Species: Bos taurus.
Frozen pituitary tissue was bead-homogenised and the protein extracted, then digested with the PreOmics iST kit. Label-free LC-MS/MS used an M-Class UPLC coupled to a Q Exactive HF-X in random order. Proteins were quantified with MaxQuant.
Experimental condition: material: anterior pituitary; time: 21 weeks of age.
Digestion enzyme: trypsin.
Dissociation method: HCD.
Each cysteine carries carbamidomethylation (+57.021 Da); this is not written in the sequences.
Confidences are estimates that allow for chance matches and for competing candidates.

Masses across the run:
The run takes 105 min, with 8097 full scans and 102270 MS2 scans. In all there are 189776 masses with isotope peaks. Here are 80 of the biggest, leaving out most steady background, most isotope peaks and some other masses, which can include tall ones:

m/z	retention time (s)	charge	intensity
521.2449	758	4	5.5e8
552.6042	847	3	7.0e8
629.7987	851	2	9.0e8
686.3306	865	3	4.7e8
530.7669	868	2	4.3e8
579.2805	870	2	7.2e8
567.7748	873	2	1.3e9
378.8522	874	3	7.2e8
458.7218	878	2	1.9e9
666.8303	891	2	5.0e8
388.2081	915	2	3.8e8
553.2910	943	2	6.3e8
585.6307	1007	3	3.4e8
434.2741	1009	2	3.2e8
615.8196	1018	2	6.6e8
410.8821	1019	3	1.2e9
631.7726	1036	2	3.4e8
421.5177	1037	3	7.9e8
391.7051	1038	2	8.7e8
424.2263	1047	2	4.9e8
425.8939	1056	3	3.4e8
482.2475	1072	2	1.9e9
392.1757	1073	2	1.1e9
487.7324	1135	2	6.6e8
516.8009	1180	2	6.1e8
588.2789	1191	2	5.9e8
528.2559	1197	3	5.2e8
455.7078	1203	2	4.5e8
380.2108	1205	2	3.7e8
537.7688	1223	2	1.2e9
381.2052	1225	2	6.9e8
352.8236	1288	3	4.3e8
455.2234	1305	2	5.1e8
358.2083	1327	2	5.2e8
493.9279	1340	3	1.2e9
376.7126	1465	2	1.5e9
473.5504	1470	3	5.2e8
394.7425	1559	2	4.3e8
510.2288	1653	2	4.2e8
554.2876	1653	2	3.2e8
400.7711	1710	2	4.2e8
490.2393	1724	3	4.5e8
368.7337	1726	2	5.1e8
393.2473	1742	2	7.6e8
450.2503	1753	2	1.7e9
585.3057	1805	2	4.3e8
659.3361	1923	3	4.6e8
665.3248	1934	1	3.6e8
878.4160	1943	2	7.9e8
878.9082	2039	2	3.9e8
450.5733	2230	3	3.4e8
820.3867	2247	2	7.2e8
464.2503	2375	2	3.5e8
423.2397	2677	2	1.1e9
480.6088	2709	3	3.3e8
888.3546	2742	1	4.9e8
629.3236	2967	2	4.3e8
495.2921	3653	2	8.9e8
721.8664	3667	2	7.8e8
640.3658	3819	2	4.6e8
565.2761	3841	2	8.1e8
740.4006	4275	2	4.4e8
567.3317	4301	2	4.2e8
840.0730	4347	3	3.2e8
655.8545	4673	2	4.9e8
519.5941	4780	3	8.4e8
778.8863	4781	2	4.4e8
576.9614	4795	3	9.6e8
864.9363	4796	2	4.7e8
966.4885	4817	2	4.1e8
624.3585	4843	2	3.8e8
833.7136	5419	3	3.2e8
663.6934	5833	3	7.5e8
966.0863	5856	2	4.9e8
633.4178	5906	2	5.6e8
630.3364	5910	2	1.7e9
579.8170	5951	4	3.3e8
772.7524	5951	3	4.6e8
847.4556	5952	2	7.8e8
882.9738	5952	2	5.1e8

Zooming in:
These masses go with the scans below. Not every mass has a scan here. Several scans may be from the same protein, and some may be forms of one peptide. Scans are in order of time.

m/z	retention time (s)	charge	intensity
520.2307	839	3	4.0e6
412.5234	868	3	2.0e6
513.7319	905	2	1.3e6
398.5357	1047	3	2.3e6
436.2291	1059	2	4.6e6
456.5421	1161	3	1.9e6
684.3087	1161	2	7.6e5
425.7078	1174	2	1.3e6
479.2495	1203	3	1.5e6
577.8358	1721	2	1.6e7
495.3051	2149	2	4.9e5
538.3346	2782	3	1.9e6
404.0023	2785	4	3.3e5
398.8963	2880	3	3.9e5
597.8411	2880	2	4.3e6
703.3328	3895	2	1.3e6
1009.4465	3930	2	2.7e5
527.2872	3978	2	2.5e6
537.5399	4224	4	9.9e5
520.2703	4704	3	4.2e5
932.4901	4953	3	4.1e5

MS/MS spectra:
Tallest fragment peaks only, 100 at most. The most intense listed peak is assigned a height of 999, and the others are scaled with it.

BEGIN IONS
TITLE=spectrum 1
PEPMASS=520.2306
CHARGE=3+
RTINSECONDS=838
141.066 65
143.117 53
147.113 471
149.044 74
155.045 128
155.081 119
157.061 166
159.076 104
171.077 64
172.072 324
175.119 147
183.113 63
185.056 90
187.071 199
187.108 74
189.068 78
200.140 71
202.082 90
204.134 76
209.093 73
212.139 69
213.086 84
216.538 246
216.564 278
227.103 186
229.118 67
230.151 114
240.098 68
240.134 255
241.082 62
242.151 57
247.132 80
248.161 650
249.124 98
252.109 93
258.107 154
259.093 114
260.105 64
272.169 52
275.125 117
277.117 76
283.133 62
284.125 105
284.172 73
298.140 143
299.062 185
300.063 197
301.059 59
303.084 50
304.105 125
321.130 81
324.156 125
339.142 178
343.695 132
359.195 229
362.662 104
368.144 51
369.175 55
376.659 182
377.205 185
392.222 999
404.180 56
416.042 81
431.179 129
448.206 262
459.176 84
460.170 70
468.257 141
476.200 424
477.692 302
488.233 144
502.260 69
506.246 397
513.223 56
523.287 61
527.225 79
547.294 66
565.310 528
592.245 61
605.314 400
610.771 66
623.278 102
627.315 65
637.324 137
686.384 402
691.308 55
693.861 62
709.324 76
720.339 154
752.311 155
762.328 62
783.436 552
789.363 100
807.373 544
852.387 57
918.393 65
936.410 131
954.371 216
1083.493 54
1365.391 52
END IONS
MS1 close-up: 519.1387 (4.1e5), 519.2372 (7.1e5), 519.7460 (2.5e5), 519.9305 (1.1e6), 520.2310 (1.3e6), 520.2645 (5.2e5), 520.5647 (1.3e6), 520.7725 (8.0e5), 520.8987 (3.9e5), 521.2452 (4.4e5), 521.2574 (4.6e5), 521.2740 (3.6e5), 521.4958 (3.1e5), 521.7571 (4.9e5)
Candidate: SNHHFESDVEETK [0.99]
From: Gamma-glutamyl hydrolase (GGH, A7YWG4)
Fragment matches:
248.161 y2
807.373 y7
147.113 y1
476.200 b4
605.314 y5
506.246 y4
477.692 b8²⁺
448.206 a4
359.195 y3-H2O
954.371 b8
377.205 y3
376.659 b6²⁺
339.142 b3
752.311 b6
720.339 y6
488.233 y4-H2O
936.410 y8
431.179 internal ESDV
230.151 y2-H2O
789.363 y7-H2O
202.082 b2
185.056 b2-NH3
459.176 b4-NH3
321.130 b3-H2O
527.225 b9²⁺
610.771 y10²⁺
1083.493 y9
368.144 b6-NH3²⁺

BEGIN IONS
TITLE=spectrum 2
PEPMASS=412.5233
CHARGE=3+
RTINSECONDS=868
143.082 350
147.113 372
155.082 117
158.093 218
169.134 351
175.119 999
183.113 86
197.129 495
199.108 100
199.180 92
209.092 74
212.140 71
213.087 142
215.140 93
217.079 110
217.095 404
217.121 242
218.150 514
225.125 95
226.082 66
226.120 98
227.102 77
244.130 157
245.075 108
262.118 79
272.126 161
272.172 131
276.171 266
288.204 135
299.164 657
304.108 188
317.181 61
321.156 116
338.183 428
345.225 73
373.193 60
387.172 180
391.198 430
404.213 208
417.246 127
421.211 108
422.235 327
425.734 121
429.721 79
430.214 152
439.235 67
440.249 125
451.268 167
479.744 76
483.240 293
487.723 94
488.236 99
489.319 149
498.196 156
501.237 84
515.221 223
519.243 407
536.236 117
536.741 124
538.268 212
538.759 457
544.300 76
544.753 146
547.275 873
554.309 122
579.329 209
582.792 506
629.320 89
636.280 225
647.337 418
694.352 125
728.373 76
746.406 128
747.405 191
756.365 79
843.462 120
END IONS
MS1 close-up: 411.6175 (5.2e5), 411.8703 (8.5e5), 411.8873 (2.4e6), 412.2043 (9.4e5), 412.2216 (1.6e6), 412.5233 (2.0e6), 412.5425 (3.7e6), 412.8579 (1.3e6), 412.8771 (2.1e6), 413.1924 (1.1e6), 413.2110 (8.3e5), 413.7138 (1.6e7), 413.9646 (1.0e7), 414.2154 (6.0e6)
Candidate: FNDFDHRER [0.98]
From: SAFB-like transcription modulator (SLTM, A0A3Q1NB02)
Fragment matches:
175.119 y1
299.164 y4²⁺
158.093 y1-NH3
430.214 y6²⁺
544.753 y8²⁺
536.741 y8-NH3²⁺ iso1
536.236 y8-NH3²⁺
421.211 y6-H2O²⁺
487.723 y7²⁺
262.118 b2
Likely interfering peptide: FKDPVKDGEAK (3+, m/z 411.89): y1 147.113, y2 218.150, b2 276.171, b3 391.198, y4 404.213, y5 519.243, y6 647.337, y7 746.406, y8 843.462

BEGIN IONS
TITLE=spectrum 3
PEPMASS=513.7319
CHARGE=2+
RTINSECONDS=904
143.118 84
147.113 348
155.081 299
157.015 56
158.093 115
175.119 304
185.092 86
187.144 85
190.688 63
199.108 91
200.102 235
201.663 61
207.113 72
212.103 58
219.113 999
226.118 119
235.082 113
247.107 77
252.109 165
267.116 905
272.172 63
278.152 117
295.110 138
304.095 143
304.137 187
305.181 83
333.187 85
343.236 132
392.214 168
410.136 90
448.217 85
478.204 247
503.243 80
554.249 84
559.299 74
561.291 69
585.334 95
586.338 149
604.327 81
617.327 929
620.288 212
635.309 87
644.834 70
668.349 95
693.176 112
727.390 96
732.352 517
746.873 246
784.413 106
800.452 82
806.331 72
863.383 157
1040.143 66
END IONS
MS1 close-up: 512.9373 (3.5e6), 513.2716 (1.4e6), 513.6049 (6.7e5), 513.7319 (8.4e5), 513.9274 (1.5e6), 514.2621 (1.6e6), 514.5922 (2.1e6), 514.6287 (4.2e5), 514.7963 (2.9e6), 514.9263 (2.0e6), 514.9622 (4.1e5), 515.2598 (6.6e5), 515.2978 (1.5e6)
Candidate: YMDPQSASK [0.99]
From: IQ motif containing GTPase activating protein 2 (IQGAP2, A0AAA9TLU6)
Fragment matches:
617.327 y6
267.116 a2
732.352 y7
147.113 y1
392.214 y4
863.383 y8
295.110 b2
410.136 b3
305.181 y3
503.243 y5-NH3

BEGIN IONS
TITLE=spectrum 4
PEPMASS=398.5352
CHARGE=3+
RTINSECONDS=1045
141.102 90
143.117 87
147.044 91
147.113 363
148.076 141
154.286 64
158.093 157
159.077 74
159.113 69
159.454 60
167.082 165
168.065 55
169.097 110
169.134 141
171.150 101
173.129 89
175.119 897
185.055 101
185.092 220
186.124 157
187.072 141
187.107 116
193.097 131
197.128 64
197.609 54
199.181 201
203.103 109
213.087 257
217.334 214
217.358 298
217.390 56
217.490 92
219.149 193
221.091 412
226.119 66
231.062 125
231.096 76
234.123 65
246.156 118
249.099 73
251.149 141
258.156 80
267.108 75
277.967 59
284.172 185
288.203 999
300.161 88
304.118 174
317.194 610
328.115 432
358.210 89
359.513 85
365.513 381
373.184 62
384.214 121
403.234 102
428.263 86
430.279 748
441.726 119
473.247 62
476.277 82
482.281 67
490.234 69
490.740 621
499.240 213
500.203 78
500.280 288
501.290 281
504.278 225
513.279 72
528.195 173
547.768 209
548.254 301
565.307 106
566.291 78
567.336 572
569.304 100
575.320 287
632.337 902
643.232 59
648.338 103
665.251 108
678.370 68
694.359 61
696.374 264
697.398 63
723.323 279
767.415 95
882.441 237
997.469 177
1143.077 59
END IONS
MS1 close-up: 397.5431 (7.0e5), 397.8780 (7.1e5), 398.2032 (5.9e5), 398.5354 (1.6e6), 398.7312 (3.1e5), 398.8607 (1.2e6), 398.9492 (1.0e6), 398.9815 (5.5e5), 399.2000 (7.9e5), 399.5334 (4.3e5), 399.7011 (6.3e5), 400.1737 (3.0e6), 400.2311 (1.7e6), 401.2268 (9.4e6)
Candidate: VPDDAEHLAAR [0.99]
From: Lambda-crystallin homolog (CRYL1, Q8SPX7)
Fragment matches:
175.119 y1
430.279 y4
317.194 y3
567.336 y5
328.115 internal PDD
365.513 y10³⁺
696.374 y6
882.441 y8
499.240 y9²⁺
547.768 y10²⁺
284.172 y5²⁺
997.469 y9
528.195 internal PDDAE
158.093 y1-NH3
169.134 a2
384.214 y7²⁺
441.726 y8²⁺
246.156 y2
665.251 internal PDDAEH
767.415 y7
300.161 y3-NH3
490.234 y9-H2O²⁺
678.370 y6-H2O
197.128 b2

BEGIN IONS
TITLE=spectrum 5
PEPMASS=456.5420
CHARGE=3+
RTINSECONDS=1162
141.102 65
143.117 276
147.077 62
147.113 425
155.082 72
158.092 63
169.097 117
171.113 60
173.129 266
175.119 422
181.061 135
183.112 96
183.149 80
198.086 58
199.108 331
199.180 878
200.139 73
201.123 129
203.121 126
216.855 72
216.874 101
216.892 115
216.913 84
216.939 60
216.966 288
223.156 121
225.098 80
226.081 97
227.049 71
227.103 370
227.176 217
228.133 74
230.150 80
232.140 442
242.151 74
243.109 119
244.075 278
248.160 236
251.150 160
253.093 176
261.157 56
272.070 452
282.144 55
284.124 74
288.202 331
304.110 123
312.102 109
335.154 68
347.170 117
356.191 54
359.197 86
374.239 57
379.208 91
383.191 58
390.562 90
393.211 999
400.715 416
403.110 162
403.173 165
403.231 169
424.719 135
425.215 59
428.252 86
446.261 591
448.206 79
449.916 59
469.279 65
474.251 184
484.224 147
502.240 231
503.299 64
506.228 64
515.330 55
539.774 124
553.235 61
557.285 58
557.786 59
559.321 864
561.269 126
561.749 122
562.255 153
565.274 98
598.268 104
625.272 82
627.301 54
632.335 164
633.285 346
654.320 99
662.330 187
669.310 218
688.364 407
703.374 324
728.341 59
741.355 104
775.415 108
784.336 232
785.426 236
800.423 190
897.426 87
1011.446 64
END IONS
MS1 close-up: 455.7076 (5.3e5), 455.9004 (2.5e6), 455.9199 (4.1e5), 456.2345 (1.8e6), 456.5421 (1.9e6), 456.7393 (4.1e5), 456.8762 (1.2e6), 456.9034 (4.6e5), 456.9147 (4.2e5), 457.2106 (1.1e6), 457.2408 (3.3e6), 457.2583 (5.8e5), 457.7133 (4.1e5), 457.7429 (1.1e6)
Candidate: ECMVMRDPTTK [0.90]
From: Musashi RNA binding protein 2 (MSI2, A0A3Q1LVY4)
Fragment matches:
446.261 y4
272.070 b2-H2O
147.113 y1
248.160 y2
474.251 y8²⁺
403.110 b3-H2O
424.719 y7²⁺
539.774 y9²⁺
359.197 y6²⁺
428.252 y4-H2O
230.150 y2-H2O

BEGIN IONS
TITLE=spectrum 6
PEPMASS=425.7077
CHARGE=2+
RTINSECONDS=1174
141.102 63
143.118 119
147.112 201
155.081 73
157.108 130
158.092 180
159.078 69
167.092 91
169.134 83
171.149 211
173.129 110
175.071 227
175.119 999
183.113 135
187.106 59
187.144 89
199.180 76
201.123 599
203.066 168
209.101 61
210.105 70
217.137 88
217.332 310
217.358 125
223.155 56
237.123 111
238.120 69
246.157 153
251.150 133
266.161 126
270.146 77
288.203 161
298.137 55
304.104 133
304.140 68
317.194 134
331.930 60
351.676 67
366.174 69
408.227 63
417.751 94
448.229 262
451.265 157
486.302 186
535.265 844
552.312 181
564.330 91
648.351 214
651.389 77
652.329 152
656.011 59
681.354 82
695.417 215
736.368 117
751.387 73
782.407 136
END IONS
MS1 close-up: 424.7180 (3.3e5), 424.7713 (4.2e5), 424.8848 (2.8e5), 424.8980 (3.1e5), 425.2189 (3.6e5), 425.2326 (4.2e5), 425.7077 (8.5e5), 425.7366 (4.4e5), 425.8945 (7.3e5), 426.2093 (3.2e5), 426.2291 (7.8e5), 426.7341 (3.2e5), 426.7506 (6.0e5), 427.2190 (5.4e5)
Candidate: DSLSMAAR [0.99]
From: Phosphoribosylformylglycinamidine synthase (PFAS, F1N4K1)
Fragment matches:
175.119 y1
535.265 y5
448.229 y4
175.071 a2
648.351 y6
158.092 y1-NH3
203.066 b2
246.157 y2
317.194 y3
157.108 y1-H2O
298.137 b3-H2O
Likely interfering peptide: DLHKTETYLR (3+, m/z 425.89): y2 288.203, y3 451.265, y4 552.312, y5 681.354, y6 782.407

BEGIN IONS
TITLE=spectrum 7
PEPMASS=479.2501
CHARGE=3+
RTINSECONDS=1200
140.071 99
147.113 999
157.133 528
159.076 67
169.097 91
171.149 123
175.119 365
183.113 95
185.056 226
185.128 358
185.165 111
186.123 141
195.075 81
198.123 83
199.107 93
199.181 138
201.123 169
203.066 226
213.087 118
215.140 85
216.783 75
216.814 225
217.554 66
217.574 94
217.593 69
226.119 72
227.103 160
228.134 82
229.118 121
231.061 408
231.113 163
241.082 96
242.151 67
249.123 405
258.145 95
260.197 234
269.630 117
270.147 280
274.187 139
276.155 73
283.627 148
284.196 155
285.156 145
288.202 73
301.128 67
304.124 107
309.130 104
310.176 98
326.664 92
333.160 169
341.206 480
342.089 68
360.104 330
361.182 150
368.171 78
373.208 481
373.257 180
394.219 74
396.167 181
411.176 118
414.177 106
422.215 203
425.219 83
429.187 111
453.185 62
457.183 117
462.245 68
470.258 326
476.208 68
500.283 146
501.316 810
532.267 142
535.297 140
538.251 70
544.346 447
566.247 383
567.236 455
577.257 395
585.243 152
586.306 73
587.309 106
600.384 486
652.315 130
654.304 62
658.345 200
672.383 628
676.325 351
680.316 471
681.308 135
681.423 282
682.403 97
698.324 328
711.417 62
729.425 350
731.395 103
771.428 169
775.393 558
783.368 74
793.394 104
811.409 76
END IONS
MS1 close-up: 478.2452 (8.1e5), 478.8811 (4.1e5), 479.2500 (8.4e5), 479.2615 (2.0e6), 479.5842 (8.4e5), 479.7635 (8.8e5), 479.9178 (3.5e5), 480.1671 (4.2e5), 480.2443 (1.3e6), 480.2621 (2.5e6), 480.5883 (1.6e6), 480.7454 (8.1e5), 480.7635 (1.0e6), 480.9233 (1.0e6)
Candidate: HYQHVLAVDPEK [0.99]
From: Amyloid beta precursor like protein 2 (APLP2, F1N226)
Fragment matches:
147.113 y1
373.208 y3
566.247 b4
658.345 y6
333.160 b5²⁺
771.428 y7
283.627 b4²⁺
532.267 b9²⁺
411.176 b3-H2O
429.187 b3
587.309 y5
258.145 y2-H2O
425.219 b7²⁺
276.155 y2
538.251 a4
301.128 b2

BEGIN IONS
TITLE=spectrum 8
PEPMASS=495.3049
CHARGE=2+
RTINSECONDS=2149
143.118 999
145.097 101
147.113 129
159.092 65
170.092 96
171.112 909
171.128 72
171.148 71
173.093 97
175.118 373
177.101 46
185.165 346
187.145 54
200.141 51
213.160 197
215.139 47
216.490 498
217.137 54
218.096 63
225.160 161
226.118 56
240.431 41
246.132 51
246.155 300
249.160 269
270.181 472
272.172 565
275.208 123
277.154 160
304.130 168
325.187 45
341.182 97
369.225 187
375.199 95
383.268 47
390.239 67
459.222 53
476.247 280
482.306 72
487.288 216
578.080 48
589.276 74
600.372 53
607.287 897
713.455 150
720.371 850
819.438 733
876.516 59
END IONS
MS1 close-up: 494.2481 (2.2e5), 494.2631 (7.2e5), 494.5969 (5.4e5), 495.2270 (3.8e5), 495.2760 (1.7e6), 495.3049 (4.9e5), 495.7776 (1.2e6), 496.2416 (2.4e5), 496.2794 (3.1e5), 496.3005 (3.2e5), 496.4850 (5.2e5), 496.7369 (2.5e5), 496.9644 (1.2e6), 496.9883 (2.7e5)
Candidate: IYLLPDKK [0.90]
From: Synaptotagmin-7 (SYT7, F1N4J4)
Fragment matches:
249.160 a2
487.288 y4
277.154 b2
713.455 y6
147.113 y1
275.208 y2
390.239 b3
876.516 y7
600.372 b5

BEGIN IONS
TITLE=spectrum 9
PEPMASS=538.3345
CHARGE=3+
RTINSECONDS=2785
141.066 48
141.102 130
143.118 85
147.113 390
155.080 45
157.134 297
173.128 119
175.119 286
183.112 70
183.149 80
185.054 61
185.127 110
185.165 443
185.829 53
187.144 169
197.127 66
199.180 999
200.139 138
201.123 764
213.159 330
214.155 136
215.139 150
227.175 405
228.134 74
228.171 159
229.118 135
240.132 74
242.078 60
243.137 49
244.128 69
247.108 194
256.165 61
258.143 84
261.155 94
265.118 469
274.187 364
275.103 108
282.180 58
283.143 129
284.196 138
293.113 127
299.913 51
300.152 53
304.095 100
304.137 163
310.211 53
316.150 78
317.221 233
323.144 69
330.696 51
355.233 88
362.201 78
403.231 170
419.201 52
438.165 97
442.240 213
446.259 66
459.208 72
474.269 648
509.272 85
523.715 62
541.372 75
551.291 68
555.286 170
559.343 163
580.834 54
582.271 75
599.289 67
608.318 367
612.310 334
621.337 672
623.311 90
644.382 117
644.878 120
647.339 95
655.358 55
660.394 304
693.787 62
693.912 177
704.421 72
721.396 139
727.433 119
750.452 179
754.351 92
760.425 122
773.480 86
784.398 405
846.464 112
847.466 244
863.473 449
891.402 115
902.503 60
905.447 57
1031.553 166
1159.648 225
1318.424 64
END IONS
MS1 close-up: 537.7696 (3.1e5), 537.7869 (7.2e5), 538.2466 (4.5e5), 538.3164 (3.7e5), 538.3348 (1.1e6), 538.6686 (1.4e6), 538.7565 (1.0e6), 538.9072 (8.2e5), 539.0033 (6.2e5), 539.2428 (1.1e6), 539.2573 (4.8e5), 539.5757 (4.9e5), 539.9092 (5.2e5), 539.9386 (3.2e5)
Candidate: ILVKKEELTLEGIK [0.99]
From: Eukaryotic initiation factor 4A-II (EIF4A2, Q3SZ65)
Fragment matches:
199.180 a2
227.175 b2
147.113 y1
660.394 y6
317.221 y3
1159.648 y10
750.452 y13²⁺
693.912 y12²⁺
1031.553 y9
559.343 y5
644.878 y11²⁺ iso1
644.382 y11²⁺
773.480 y7
446.259 y4
902.503 y8
300.152 internal LEG
330.696 y6²⁺
Likely interfering peptide: EYYFAEVR (2+, m/z 538.76): y1 175.119, y2 274.187, b2 293.113, y3 403.231, y4 474.269, y5 621.337, y6 784.398

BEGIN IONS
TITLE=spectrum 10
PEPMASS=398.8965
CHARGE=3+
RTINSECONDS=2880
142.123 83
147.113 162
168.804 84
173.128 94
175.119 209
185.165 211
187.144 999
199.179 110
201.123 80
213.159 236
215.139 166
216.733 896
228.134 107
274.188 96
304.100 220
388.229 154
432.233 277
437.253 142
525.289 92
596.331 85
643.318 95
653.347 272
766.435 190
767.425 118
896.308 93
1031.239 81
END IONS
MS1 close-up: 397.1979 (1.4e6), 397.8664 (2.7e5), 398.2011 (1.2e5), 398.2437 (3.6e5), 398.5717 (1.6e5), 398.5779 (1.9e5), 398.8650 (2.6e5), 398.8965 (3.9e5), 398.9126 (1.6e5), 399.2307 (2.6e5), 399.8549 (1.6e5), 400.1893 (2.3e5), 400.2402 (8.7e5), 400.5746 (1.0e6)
Candidate: RFQINVYVR [0.90]
From: SCARB2 protein (SCARB2, A6QQP4)
Fragment matches:
432.233 b3
175.119 y1
437.253 y3
274.188 y2

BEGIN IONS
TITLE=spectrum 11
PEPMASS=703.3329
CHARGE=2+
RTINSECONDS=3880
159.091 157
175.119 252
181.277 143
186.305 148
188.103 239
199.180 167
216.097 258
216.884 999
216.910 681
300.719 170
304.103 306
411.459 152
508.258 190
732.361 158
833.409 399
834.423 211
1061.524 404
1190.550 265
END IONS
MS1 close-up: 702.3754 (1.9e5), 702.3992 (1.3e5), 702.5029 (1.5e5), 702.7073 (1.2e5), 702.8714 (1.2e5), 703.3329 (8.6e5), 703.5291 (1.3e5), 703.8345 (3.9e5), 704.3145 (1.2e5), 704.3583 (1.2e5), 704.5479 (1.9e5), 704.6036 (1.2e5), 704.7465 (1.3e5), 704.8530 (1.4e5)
Candidate: NTEDLTEEWLR [0.99]
From: Glia maturation factor beta (GMFB, P60984)
Fragment matches:
1061.524 y8
833.409 y6
1190.550 y9
216.097 b2
175.119 y1
188.103 a2
732.361 y5
159.091 W immonium

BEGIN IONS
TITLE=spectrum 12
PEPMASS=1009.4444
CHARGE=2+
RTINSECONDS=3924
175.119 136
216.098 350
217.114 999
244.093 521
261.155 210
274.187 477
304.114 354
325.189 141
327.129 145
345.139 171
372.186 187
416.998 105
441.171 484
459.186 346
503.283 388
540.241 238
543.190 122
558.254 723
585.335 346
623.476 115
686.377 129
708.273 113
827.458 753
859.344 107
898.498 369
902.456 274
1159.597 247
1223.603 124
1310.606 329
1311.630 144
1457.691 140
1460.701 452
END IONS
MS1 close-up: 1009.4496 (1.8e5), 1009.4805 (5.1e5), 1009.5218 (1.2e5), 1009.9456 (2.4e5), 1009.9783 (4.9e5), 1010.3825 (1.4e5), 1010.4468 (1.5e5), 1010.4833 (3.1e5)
Candidate: ADMDQFSSSFSETPVDVR [0.90]
From: Amyloid beta precursor like protein 2 (APLP2, F1N226)
Fragment matches:
274.187 y2
585.335 y5
1310.606 y12
902.456 y8
372.186 y3-NH3
1457.691 y13
175.119 y1
686.377 y6
543.190 b5-H2O
708.273 b6

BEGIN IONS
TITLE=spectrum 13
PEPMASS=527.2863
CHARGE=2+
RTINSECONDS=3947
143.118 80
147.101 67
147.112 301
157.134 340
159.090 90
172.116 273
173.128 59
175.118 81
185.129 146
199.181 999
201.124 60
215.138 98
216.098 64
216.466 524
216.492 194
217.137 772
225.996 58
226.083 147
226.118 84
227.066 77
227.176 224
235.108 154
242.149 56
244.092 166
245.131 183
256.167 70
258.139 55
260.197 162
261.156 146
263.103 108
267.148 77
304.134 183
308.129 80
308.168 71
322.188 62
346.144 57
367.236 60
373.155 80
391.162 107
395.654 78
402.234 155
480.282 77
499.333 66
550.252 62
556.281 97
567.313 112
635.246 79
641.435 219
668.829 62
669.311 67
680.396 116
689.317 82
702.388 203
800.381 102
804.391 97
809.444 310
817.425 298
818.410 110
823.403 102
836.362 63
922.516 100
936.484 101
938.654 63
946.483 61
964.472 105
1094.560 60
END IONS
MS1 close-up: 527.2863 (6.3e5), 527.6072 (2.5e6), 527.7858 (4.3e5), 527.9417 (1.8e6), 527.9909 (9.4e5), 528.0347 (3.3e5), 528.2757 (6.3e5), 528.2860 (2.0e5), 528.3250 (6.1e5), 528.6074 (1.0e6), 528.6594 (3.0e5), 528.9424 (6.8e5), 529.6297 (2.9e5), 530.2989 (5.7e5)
Candidate: MLELSGYLK [0.99]
From: Lambda-crystallin homolog (CRYL1, Q8SPX7)
Fragment matches:
217.137 a2
809.444 y7
147.112 y1
245.131 b2
260.197 y2
680.396 y6
567.313 y5
922.516 y8
556.281 b5-H2O
480.282 y4

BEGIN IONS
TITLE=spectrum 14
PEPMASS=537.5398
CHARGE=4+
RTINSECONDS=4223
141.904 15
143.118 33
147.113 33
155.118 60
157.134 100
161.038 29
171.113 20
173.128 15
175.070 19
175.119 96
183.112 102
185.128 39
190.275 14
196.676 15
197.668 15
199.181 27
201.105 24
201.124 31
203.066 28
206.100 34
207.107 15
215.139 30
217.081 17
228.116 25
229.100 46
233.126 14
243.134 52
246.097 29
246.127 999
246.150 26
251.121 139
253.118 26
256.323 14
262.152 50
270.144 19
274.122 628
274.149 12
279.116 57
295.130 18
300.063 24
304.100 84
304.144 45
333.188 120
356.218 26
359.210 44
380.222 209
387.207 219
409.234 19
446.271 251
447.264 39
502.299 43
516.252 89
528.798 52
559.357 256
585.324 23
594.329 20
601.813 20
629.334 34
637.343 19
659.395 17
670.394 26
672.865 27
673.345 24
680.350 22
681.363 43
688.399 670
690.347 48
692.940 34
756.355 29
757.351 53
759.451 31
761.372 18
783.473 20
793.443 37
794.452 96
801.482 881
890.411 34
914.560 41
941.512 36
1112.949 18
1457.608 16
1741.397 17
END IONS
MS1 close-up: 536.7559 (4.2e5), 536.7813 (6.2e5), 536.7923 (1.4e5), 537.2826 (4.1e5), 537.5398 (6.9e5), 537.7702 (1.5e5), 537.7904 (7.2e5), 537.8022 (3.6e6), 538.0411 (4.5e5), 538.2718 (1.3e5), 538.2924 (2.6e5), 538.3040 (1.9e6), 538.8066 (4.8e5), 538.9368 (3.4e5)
Candidate: VALENYLAALQSDPPRPHR [0.90]
From: Amyloid beta precursor like protein 2 (APLP2, F1N226)
Fragment matches:
380.222 y6²⁺
175.119 y1
690.347 b6
143.118 a2
759.451 y6
672.865 y12²⁺
171.113 b2
601.813 y10²⁺
409.234 y3
637.343 y11²⁺

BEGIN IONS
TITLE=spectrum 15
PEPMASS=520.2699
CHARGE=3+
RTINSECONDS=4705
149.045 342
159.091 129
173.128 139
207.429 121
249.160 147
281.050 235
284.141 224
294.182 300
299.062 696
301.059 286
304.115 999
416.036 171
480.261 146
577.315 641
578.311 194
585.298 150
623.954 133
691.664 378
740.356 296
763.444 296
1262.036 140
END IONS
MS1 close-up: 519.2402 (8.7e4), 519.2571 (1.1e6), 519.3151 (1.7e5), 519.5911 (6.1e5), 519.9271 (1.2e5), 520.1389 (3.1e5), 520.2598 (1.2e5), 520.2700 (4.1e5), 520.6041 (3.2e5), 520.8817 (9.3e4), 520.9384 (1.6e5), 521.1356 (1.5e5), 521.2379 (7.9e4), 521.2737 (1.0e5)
Candidate: KYAETFLEPWFK [0.90]
From: THUMP domain-containing protein 1 (THUMPD1, Q24K03)
Fragment matches:
577.315 y4
294.182 y2
740.356 b6
480.261 y3
159.091 W immonium

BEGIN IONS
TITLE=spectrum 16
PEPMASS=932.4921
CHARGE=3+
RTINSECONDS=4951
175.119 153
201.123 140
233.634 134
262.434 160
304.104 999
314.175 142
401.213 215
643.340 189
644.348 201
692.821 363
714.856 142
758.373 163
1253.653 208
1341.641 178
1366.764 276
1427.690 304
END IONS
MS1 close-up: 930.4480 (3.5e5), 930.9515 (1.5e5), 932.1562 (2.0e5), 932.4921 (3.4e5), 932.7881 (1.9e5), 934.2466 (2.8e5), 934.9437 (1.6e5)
Candidate: RLVVLDEELEGISPDELKDELPER at M+2 [0.90]
From: Glia maturation factor beta (GMFB, P60984)
Fragment matches:
1427.690 y12
1366.764 b12
401.213 y3
1253.653 b11
644.348 y5 iso1
643.340 y5
758.373 y6
175.119 y1

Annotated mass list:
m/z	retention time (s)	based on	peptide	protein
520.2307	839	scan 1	SNHHFESDVEETK	GGH
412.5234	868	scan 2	FNDFDHRER	SLTM
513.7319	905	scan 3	YMDPQSASK	IQGAP2
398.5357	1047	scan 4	VPDDAEHLAAR	CRYL1
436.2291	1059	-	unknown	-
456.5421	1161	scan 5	ECMVMRDPTTK	MSI2
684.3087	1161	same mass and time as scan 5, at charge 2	ECMVMRDPTTK	MSI2
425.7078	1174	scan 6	DSLSMAAR	PFAS
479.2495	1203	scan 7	HYQHVLAVDPEK	APLP2
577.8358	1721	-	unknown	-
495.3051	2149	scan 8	IYLLPDKK	SYT7
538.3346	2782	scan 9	ILVKKEELTLEGIK	EIF4A2
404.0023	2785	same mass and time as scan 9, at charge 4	ILVKKEELTLEGIK	EIF4A2
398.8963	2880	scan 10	RFQINVYVR	SCARB2
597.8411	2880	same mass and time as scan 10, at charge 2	RFQINVYVR	SCARB2
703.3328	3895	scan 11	NTEDLTEEWLR	GMFB
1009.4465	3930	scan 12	ADMDQFSSSFSETPVDVR	APLP2
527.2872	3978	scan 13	MLELSGYLK	CRYL1
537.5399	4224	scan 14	VALENYLAALQSDPPRPHR	APLP2
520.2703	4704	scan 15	KYAETFLEPWFK	THUMPD1
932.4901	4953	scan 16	RLVVLDEELEGISPDELKDELPER at M+2	GMFB

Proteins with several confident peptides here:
- Scans 4 and 13: 2 peptides of Lambda-crystallin homolog (CRYL1, Q8SPX7). These scans cover residues 58-66 and 291-301 of its 321 residues.
- Scans 7, 12 and 14: 3 peptides of Amyloid beta precursor like protein 2 (APLP2, F1N226). These scans cover residues 474-492, 514-525 and 574-591 of its 767 residues.
- Scans 11 and 16: 2 peptides of Glia maturation factor beta (GMFB, P60984). These scans cover residues 41-64 and 125-135 of its 142 residues.